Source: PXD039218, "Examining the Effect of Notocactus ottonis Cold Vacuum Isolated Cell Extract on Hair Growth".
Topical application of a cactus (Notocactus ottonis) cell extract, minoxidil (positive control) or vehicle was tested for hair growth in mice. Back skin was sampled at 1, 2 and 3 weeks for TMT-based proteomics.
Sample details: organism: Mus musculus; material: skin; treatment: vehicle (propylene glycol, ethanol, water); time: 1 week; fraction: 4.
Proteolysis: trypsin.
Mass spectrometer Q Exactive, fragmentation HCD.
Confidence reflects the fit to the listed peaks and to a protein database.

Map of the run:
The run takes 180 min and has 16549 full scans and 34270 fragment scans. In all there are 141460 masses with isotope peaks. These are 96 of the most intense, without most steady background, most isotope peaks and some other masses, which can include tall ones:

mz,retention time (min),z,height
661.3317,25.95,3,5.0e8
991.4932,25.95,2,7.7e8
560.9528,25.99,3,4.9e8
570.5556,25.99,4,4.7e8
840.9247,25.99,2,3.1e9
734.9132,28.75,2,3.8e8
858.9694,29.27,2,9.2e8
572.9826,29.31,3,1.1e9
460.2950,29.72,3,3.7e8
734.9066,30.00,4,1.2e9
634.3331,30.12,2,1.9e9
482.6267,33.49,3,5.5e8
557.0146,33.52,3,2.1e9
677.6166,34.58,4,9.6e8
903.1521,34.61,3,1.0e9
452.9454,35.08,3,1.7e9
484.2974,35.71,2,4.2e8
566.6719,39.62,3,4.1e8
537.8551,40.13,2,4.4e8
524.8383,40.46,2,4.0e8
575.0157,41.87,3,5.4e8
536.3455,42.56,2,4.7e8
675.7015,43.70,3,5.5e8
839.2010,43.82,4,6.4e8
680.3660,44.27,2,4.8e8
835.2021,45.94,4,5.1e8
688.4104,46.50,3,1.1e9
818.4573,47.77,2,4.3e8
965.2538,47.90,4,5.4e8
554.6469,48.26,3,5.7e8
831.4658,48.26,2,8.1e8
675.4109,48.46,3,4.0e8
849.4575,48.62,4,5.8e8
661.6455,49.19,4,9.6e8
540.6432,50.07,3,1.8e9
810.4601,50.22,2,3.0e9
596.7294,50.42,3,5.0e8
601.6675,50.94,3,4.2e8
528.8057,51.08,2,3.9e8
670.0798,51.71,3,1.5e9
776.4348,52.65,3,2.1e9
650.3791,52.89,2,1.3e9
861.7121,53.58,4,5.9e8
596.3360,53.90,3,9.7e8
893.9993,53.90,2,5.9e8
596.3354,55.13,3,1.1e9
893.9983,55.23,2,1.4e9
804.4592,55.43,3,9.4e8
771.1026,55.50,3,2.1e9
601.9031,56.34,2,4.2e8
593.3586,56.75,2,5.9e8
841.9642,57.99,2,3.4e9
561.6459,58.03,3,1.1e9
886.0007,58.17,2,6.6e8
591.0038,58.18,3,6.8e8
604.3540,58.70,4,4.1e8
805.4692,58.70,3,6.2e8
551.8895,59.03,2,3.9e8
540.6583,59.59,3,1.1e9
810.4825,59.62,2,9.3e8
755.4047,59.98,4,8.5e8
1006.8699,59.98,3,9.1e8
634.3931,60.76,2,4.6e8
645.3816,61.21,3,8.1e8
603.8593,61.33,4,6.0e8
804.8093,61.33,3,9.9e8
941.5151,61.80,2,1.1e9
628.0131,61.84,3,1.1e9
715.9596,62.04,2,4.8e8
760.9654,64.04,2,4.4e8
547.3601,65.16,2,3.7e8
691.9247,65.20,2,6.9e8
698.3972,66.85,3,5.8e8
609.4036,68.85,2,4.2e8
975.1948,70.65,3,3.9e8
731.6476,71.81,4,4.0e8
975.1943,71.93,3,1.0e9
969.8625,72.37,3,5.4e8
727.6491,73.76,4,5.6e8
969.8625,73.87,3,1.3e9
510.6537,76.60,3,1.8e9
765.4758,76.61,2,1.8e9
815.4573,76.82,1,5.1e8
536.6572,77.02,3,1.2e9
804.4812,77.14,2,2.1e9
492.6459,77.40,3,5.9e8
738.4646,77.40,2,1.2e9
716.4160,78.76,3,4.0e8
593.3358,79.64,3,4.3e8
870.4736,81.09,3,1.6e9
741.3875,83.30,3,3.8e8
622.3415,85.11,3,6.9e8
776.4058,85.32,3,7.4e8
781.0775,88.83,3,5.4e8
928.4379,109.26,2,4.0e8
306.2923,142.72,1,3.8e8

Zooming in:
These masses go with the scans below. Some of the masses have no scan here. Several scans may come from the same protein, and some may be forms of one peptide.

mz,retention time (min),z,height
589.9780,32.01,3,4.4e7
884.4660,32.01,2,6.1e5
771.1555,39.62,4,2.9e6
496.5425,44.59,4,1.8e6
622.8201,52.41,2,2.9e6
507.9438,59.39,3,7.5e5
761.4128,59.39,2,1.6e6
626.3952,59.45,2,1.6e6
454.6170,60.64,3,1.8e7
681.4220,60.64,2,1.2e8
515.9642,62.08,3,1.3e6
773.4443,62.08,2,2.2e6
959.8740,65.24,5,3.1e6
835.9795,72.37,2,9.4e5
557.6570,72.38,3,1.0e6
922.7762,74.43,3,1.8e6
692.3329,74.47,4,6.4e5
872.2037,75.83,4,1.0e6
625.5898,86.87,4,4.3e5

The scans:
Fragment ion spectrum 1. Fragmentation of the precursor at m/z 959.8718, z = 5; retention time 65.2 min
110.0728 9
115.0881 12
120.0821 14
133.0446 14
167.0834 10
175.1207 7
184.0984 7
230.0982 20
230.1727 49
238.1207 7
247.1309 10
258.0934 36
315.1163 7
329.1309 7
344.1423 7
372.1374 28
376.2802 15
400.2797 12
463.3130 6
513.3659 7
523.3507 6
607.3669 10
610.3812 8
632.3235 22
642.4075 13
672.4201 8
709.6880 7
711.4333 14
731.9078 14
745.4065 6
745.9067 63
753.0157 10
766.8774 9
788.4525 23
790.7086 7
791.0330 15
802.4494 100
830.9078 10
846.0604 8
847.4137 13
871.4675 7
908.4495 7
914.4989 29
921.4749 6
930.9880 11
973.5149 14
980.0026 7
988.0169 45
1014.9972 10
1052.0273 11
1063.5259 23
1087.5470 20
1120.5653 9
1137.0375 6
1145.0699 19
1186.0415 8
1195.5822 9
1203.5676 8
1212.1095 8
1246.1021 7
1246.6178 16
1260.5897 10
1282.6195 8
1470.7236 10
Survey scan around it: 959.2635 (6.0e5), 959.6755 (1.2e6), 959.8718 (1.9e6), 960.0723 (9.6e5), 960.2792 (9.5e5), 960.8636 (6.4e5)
Assignment: [TMT6plex]-GLLESEDC[Carbamidomethyl]K[TMT6plex]LPC[Carbamidomethyl]NPC[Carbamidomethyl]ATTN[Deamidated]AC[Carbamidomethyl]DK[TMT6plex]PIGPC[Carbamidomethyl]VTNPC[Carbamidomethyl]VTR picked at isotope +2 - high, 85%
Labelled peaks: imm(C(cam)) at 133.0446 | y1 at 175.1207 | internal PC[Carbamidomethyl]-CO at 230.0982 | intact tag at 230.1727 | internal PC[Carbamidomethyl] at 258.0934 | internal GPC[Carbamidomethyl] at 315.1163 | internal PC[Carbamidomethyl]A at 329.1309 | internal PC[Carbamidomethyl]N at 372.1374 | b2 at 400.2797 | b3 at 513.3659 | y5 at 632.3235 | b4 at 642.4075 | b5-H2O at 711.4333 | b9²⁺ at 745.9067 | b10²⁺ at 802.4494 | y7 at 847.4137 | y14²⁺ at 914.4989 | b12²⁺ at 930.9880 | b7 at 973.5149 | b13²⁺ at 988.0169 | y16²⁺ at 1052.0273 | y17²⁺ at 1087.5470 | y18²⁺ at 1145.0699 | y19²⁺ at 1195.5822 | y10 at 1203.5676 | y20²⁺ at 1246.1021 | y11 at 1260.5897 | y13 at 1470.7236

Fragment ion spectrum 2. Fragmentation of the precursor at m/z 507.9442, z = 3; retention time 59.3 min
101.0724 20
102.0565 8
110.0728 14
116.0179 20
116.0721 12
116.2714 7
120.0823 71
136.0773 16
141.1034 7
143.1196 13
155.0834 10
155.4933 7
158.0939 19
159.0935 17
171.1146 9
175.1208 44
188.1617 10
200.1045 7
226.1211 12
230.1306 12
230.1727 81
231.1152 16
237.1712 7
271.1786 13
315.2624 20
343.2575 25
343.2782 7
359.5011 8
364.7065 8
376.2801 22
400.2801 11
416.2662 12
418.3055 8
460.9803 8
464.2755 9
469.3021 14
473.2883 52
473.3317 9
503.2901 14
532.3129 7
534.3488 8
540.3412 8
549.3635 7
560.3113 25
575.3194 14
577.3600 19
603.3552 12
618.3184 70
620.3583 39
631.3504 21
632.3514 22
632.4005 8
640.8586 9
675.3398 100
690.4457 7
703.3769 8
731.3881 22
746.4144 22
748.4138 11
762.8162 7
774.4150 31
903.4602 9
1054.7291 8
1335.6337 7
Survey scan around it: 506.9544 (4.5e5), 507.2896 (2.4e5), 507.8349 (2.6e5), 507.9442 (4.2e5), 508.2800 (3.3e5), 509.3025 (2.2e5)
Assignment: [TMT6plex]-IC[Carbamidomethyl]DGVQFGAGIR - very high, 99%
Labelled peaks: imm(Q) at 101.0724 | imm(F) at 120.0823 | internal GI-CO at 143.1196 | y1-NH3 at 158.0939 | internal GI at 171.1146 | y1 at 175.1208 | intact tag at 230.1727 | y2-NH3 at 271.1786 | a1 at 315.2624 | b1 at 343.2575 | y4 at 416.2662 | y5 at 473.2883 | b2 at 503.2901 | b3 at 618.3184 | y6 at 620.3583 | b4 at 675.3398 | y7-NH3 at 731.3881 | a5 at 746.4144 | y7 at 748.4138 | b5 at 774.4150
Another precursor seems to contribute: [TMT6plex]-GLC[Carbamidomethyl]AIAQAESLR, charge 3, m/z 506.62; its peaks: b2 at 400.2801 | b3 at 560.3113 | y5 at 575.3194 | b4 at 631.3504 | y6 at 703.3769

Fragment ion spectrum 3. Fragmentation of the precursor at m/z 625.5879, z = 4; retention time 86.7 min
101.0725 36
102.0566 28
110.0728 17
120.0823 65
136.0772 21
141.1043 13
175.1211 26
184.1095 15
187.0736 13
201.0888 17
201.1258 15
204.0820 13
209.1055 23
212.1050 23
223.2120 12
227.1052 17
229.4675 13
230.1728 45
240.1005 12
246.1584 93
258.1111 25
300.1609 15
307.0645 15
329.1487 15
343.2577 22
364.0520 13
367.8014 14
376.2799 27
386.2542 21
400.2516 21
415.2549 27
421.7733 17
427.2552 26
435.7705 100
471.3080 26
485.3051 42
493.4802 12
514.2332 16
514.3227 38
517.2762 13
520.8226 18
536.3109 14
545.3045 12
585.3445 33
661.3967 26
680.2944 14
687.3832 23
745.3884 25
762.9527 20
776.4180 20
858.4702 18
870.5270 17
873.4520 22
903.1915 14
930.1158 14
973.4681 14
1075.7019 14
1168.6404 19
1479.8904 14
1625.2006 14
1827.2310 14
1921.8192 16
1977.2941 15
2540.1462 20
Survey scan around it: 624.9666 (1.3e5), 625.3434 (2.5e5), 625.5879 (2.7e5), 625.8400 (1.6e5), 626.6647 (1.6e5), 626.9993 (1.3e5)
Assignment: [TMT6plex]-GQVFDQ[Deamidated]SGAPLPNVIVEVQDR picked at isotope +1 - moderate, 65% / [TMT6plex]-GQVFDQSGAPLPNVIVEVQDR picked at isotope +2 - very low, 10% / [TMT6plex]-GQVFDQSGAPLPN[Deamidated]VIVEVQDR picked at isotope +1 - very low, 10%
The extra dalton could be deamidation or an isotope peak.
Labelled peaks (top candidate): imm(Q) at 101.0725 | imm(E) at 102.0566 | imm(F) at 120.0823 | y1 at 175.1211 | intact tag at 230.1728 | b2 at 415.2549 | b3 at 514.3227 | y4 at 517.2762 | b4 at 661.3967 | y6 at 745.3884 | b5 at 776.4180 | y7 at 858.4702 | y10 at 1168.6404

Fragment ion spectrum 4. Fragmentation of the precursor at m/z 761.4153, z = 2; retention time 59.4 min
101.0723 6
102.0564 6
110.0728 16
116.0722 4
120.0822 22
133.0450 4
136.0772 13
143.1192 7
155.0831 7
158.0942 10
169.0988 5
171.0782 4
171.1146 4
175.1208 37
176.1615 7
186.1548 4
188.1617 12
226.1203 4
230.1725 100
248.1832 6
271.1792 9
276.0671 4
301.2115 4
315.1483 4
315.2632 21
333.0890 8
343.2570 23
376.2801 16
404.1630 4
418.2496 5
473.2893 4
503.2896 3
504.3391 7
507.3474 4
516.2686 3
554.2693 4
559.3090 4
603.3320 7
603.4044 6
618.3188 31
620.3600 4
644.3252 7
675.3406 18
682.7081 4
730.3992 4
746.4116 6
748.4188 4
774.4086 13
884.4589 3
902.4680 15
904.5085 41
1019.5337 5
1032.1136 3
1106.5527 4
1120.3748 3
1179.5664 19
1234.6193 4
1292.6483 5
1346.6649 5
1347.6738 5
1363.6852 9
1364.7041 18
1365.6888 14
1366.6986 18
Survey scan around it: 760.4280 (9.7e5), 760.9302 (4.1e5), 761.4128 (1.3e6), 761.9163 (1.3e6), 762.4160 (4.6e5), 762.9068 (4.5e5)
Same neutral mass as scan 2, at another charge and at about the same time. The peaks in common include scan 2's b2, b3, b4, b5, y1, y5, y6 and y7.
Assignment: [TMT6plex]-IC[Carbamidomethyl]DGVQFGAGIR - very high, 99%
Labelled peaks: imm(Q) at 101.0723 | imm(F) at 120.0822 | imm(C(cam)) at 133.0450 | internal GI-CO at 143.1192 | y1-NH3 at 158.0942 | internal GI at 171.1146 | y1 at 175.1208 | intact tag at 230.1725 | y2-NH3 at 271.1792 | internal C[Carbamidomethyl]D at 276.0671 | a1 at 315.2632 | internal C[Carbamidomethyl]DG at 333.0890 | b1 at 343.2570 | y5 at 473.2893 | b2 at 503.2896 | y6-NH3 at 603.3320 | b3 at 618.3188 | y6 at 620.3600 | b4 at 675.3406 | a5 at 746.4116 | y7 at 748.4188 | b5 at 774.4086 | b6-H2O at 884.4589 | b6 at 902.4680 | y9 at 904.5085 | y10 at 1019.5337 | b8 at 1106.5527 | y11 at 1179.5664 | b10 at 1234.6193

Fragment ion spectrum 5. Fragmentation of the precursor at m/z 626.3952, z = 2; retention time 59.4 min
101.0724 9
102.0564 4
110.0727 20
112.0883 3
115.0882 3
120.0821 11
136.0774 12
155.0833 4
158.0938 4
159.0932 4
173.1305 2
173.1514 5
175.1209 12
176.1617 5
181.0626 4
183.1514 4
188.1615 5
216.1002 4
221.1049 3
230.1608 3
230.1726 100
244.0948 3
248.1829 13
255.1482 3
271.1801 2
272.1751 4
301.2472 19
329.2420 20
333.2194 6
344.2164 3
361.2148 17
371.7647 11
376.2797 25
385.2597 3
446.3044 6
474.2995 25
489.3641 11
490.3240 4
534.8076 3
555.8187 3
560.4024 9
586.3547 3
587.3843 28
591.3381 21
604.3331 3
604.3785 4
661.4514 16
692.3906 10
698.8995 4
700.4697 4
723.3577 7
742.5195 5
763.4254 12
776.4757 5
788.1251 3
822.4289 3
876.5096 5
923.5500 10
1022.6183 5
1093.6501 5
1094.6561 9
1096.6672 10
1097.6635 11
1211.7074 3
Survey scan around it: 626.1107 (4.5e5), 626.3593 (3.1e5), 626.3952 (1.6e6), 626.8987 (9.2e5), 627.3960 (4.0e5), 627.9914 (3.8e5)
Assignment: [TMT6plex]-VFDTALK[TMT6plex] - very high, 99%
Labelled peaks: imm(F) at 120.0821 | intact tag at 230.1726 | a1 at 301.2472 | b1 at 329.2420 | y1 at 376.2797 | y2 at 489.3641 | y3 at 560.4024 | b3 at 591.3381 | y4 at 661.4514 | b4 at 692.3906 | b5 at 763.4254 | y5 at 776.4757 | b6 at 876.5096 | y6 at 923.5500

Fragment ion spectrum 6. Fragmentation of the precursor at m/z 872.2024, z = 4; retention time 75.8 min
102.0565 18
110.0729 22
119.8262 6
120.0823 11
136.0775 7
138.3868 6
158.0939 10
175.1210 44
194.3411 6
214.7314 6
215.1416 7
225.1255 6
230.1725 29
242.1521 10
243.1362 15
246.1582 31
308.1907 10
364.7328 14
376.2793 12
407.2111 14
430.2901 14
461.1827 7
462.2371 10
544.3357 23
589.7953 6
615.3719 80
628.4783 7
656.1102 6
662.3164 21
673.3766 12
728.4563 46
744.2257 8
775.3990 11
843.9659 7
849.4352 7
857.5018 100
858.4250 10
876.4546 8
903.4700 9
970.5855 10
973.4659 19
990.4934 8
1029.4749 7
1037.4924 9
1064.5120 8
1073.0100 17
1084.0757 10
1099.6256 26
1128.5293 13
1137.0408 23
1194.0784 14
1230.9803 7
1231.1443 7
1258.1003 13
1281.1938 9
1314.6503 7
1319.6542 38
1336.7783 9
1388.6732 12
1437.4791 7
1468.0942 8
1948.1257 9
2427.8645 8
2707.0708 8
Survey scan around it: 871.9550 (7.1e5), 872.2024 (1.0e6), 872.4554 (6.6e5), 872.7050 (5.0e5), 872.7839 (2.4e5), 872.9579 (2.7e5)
Assignment: [TMT6plex]-TVNALEIELQAQHSMRN[Deamidated]SLENTLAESEAR picked at isotope +1 - high, 85%
Labelled peaks: imm(E) at 102.0565 | imm(H) at 110.0729 | y1-NH3 at 158.0939 | y1 at 175.1210 | internal TL at 215.1416 | internal LE-H2O at 225.1255 | intact tag at 230.1725 | internal LQ at 242.1521 | internal LE at 243.1362 | y2 at 246.1582 | b2 at 430.2901 | y4 at 462.2371 | b3 at 544.3357 | b4 at 615.3719 | y6 at 662.3164 | b5 at 728.4563 | y7 at 775.3990 | b6 at 857.5018 | y8 at 876.4546 | b7 at 970.5855 | y17²⁺ at 973.4659 | y9 at 990.4934 | y18²⁺ at 1037.4924 | y19²⁺ at 1073.0100 | b8 at 1099.6256 | y20-NH3²⁺ at 1128.5293 | y20²⁺ at 1137.0408 | y22²⁺ at 1258.1003 | y23²⁺ at 1314.6503 | y12 at 1319.6542

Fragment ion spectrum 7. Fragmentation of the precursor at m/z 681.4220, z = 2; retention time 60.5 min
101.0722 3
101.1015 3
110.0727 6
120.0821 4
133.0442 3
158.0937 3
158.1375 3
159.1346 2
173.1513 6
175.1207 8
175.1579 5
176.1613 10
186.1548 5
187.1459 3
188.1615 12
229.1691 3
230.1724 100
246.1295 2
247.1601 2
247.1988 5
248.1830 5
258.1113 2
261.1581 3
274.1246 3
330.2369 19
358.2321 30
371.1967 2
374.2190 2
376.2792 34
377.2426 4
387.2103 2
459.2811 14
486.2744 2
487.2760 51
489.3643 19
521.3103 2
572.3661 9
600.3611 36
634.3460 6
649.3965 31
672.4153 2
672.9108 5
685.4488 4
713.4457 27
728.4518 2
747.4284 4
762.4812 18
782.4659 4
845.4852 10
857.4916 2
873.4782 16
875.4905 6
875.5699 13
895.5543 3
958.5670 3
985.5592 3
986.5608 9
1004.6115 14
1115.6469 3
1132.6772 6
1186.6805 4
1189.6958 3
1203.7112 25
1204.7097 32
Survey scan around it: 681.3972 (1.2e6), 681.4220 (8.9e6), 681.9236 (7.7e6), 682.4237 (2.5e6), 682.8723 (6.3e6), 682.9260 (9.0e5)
Assignment: [TMT6plex]-QELLC[Carbamidomethyl]LK[TMT6plex] - very high, 99%
Labelled peaks: imm(Q) at 101.0722 | imm(C(cam)) at 133.0442 | intact tag at 230.1724 | internal LC[Carbamidomethyl]-CO at 246.1295 | internal LC[Carbamidomethyl] at 274.1246 | a1 at 330.2369 | b1 at 358.2321 | y1 at 376.2792 | internal LLC[Carbamidomethyl] at 387.2103 | a2 at 459.2811 | b2 at 487.2760 | y2 at 489.3643 | a3 at 572.3661 | b3 at 600.3611 | y3 at 649.3965 | precursor-H2O²⁺ at 672.4153 | precursor-NH3²⁺ at 672.9108 | a4 at 685.4488 | b4 at 713.4457 | y4 at 762.4812 | a5 at 845.4852 | b5 at 873.4782 | y5 at 875.5699 | a6 at 958.5670 | b6 at 986.5608 | y6 at 1004.6115
Another precursor seems to contribute: [TMT6plex]-FQELQLAAGR, charge 2, m/z 681.40; its peaks: y1 at 175.1207 | y4 at 374.2190 | b3 at 634.3460 | y7 at 728.4518 | b4 at 747.4284 | y8 at 857.4916 | b5 at 875.4905

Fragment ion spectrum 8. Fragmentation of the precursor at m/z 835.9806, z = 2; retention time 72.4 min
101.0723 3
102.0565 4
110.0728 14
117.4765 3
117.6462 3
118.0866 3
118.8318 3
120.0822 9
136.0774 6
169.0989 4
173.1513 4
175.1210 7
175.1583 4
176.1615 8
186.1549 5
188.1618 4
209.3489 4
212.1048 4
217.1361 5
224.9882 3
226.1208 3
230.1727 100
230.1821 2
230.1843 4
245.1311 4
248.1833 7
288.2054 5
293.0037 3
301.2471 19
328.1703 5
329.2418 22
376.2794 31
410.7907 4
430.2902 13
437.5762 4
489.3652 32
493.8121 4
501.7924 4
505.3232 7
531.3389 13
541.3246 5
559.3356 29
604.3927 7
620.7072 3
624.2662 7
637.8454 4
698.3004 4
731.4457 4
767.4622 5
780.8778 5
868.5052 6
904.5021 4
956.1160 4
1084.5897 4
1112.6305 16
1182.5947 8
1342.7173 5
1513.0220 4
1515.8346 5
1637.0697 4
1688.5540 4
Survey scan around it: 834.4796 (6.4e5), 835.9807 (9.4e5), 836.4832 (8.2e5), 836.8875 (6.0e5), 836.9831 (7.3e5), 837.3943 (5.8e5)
Assignment: [TMT6plex]-VTEPFTYDLK[TMT6plex] - very high, 99%
Labelled peaks: imm(E) at 102.0565 | imm(F) at 120.0822 | imm(Y) at 136.0774 | internal PF-CO at 217.1361 | intact tag at 230.1727 | internal PF at 245.1311 | a1 at 301.2471 | b1 at 329.2418 | y1 at 376.2794 | b2 at 430.2902 | y2 at 489.3652 | a3 at 531.3389 | b3-H2O at 541.3246 | b3 at 559.3356 | y3 at 604.3927 | y4 at 767.4622 | y5 at 868.5052 | b6 at 904.5021 | y7 at 1112.6305 | b8 at 1182.5947 | y9 at 1342.7173

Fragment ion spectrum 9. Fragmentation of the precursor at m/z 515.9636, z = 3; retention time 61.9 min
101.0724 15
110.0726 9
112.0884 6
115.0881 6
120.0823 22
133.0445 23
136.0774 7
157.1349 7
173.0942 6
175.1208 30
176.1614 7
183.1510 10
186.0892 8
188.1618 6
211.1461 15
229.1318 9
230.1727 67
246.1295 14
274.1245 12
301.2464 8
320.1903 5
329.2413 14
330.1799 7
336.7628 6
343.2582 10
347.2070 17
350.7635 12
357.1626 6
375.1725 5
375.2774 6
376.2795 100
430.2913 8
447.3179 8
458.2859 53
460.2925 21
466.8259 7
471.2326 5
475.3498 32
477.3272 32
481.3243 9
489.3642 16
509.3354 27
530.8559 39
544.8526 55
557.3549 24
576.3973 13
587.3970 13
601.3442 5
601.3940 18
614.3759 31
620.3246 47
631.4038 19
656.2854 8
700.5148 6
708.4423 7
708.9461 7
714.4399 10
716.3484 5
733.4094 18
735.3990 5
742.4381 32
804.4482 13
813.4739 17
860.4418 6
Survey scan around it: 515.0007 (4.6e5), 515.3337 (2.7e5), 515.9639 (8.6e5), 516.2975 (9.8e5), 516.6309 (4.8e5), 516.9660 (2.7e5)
Assignment: [TMT6plex]-VEVGQALC[Carbamidomethyl]LTAR - very high, 99%
Labelled peaks: imm(Q) at 101.0724 | imm(R-NH3) at 112.0884 | imm(C(cam)) at 133.0445 | y1 at 175.1208 | y2-NH3 at 229.1318 | intact tag at 230.1727 | a1 at 301.2464 | b1 at 329.2413 | y3-NH3 at 330.1799 | y3 at 347.2070 | internal C[Carbamidomethyl]LT-H2O at 357.1626 | internal C[Carbamidomethyl]LT at 375.1725 | a2 at 430.2913 | b2 at 458.2859 | y4 at 460.2925 | b3 at 557.3549 | b4 at 614.3759 | y5 at 620.3246 | a5 at 714.4399 | y6 at 733.4094 | b5 at 742.4381 | y7 at 804.4482 | b6 at 813.4739

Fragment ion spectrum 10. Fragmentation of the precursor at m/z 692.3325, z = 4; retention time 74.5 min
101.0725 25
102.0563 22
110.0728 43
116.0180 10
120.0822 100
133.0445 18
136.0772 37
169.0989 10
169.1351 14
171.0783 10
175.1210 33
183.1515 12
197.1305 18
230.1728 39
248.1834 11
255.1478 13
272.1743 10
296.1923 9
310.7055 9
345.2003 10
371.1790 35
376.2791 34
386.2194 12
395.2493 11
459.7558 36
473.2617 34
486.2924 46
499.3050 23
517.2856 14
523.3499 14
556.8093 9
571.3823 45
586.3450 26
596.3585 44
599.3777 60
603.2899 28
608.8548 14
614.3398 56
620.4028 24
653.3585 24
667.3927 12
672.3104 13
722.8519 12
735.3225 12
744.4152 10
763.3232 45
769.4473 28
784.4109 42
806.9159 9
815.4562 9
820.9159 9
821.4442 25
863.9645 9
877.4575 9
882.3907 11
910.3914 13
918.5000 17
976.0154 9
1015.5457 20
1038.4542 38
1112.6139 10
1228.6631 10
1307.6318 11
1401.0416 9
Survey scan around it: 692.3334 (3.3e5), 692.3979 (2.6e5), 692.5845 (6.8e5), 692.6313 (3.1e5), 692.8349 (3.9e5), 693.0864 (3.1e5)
Assignment: [TMT6plex]-EEDC[Carbamidomethyl]FQILDDC[Carbamidomethyl]PPPPAPFPHR - high, 95%
Labelled peaks: imm(Q) at 101.0725 | imm(E) at 102.0563 | imm(H) at 110.0728 | imm(F) at 120.0822 | imm(C(cam)) at 133.0445 | y1 at 175.1210 | intact tag at 230.1728 | y8²⁺ at 459.7558 | y10²⁺ at 556.8093 | b3 at 603.2899 | y5 at 653.3585 | a4 at 735.3225 | b4 at 763.3232 | y7 at 821.4442 | a5 at 882.3907 | b5 at 910.3914 | y8 at 918.5000 | b6 at 1038.4542 | y10 at 1112.6139

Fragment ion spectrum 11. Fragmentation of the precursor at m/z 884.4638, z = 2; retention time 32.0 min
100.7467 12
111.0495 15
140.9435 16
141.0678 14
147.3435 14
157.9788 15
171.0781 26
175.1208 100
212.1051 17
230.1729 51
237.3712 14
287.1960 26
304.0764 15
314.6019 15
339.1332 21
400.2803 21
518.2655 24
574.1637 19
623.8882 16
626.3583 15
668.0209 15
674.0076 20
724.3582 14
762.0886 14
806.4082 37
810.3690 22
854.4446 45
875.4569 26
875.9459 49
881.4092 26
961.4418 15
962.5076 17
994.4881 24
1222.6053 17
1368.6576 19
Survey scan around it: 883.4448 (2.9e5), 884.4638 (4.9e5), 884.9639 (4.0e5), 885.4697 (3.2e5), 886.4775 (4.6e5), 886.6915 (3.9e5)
Assignment: [TMT6plex]-C[Carbamidomethyl]QYEALVETNRR - very high, 99%
Labelled peaks: y1 at 175.1208 | intact tag at 230.1729 | b2 at 518.2655 | b4 at 810.3690 | precursor-H2O²⁺ at 875.4569 | precursor-NH3²⁺ at 875.9459 | b5 at 881.4092 | b6 at 994.4881 | b8 at 1222.6053

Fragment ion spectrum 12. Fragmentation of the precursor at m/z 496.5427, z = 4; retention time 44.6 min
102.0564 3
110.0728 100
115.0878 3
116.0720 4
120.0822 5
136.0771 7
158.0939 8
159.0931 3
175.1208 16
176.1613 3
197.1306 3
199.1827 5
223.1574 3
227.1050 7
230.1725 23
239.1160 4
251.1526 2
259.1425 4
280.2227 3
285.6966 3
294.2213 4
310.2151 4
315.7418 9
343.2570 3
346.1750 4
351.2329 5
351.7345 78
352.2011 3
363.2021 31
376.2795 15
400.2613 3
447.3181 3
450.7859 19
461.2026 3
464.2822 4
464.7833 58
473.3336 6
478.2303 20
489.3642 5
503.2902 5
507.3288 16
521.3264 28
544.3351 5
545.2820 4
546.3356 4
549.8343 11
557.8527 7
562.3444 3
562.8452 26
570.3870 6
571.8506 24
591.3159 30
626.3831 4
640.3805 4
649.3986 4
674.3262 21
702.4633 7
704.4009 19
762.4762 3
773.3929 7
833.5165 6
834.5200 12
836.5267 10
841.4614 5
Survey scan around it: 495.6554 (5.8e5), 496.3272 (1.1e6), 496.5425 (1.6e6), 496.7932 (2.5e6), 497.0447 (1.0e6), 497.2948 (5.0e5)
Assignment: [TMT6plex]-K[TMT6plex]DPEITHLIDSTR - very high, 99%
Labelled peaks: imm(E) at 102.0564 | imm(H) at 110.0728 | y1-NH3 at 158.0939 | y1 at 175.1208 | internal HL-CO at 223.1574 | internal PE at 227.1050 | intact tag at 230.1725 | internal TH at 239.1160 | internal HL at 251.1526 | y2-NH3 at 259.1425 | b1²⁺ at 294.2213 | y3-NH3 at 346.1750 | b2²⁺ at 351.7345 | internal ITH at 352.2011 | y3 at 363.2021 | b3²⁺ at 400.2613 | y4-NH3 at 461.2026 | b4²⁺ at 464.7833 | y4 at 478.2303 | b5²⁺ at 521.3264 | b6-H2O²⁺ at 562.8452 | b6²⁺ at 571.8506 | y5 at 591.3159 | b7²⁺ at 640.3805 | b2 at 702.4633 | y6 at 704.4009 | y7 at 841.4614

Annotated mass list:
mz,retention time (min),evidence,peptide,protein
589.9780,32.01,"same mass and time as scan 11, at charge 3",[TMT6plex]-C[Carbamidomethyl]QYEALVETNRR,Krt33b (or a close relative)
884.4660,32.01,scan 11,[TMT6plex]-C[Carbamidomethyl]QYEALVETNRR,Krt33b (or a close relative)
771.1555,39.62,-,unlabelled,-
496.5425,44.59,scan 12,[TMT6plex]-K[TMT6plex]DPEITHLIDSTR,Cpm
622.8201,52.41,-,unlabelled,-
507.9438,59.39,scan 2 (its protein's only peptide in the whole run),[TMT6plex]-IC[Carbamidomethyl]DGVQFGAGIR,Samm50 (rests on one peptide)
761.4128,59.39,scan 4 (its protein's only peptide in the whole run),[TMT6plex]-IC[Carbamidomethyl]DGVQFGAGIR,Samm50 (rests on one peptide)
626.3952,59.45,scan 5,[TMT6plex]-VFDTALK[TMT6plex],Ifi204
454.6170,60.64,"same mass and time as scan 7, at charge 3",[TMT6plex]-QELLC[Carbamidomethyl]LK[TMT6plex],Krt33b (or a close relative)
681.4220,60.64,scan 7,[TMT6plex]-QELLC[Carbamidomethyl]LK[TMT6plex],Krt33b (or a close relative)
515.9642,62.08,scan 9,[TMT6plex]-VEVGQALC[Carbamidomethyl]LTAR,Mylk2
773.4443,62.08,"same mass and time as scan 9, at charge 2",[TMT6plex]-VEVGQALC[Carbamidomethyl]LTAR,Mylk2
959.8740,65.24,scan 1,[TMT6plex]-GLLESEDC[Carbamidomethyl]K[TMT6plex]LPC[Carbamidomethyl]NPC[Carbamidomethyl]ATTN[Deamidated]AC[Carbamidomethyl]DK[TMT6plex]PIGPC[Carbamidomethyl]VTNPC[Carbamidomethyl]VTR picked at isotope +2,Krt33b (or a close relative)
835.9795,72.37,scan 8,[TMT6plex]-VTEPFTYDLK[TMT6plex],Ifi204
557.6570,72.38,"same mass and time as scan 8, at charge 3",[TMT6plex]-VTEPFTYDLK[TMT6plex],Ifi204
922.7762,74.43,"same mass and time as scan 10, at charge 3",[TMT6plex]-EEDC[Carbamidomethyl]FQILDDC[Carbamidomethyl]PPPPAPFPHR,Mylk2
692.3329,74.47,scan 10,[TMT6plex]-EEDC[Carbamidomethyl]FQILDDC[Carbamidomethyl]PPPPAPFPHR,Mylk2
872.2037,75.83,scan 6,[TMT6plex]-TVNALEIELQAQHSMRN[Deamidated]SLENTLAESEAR picked at isotope +1,Krt33b (or a close relative)
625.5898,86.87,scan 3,[TMT6plex]-GQVFDQ[Deamidated]SGAPLPNVIVEVQDR picked at isotope +1 (uncertain),Cpm

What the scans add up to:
- Scans 1, 6, 7 and 11: 4 peptides of Keratin, type I cuticular Ha3-II (Krt33b, Q61897, Mus musculus). These scans cover residues 185-191, 230-241, 278-306 and 358-393 of its 404 residues. 1 of the peptides could also come from a close relative.
- Scans 3 and 12: 2 peptides of Carboxypeptidase M (Cpm, Q80V42, Mus musculus). These scans cover residues 106-118 and 317-337 of its 443 residues.
- Scans 5 and 8: 2 peptides of Interferon-activable protein 204 (Ifi204, P0DOV2, Mus musculus). These scans cover residues 440-449 and 470-476 of its 619 residues.
- Scans 9 and 10: 2 peptides of Myosin light chain kinase 2, skeletal/cardiac muscle (Mylk2, Q8VCR8, Mus musculus). These scans cover residues 255-287 of its 613 residues.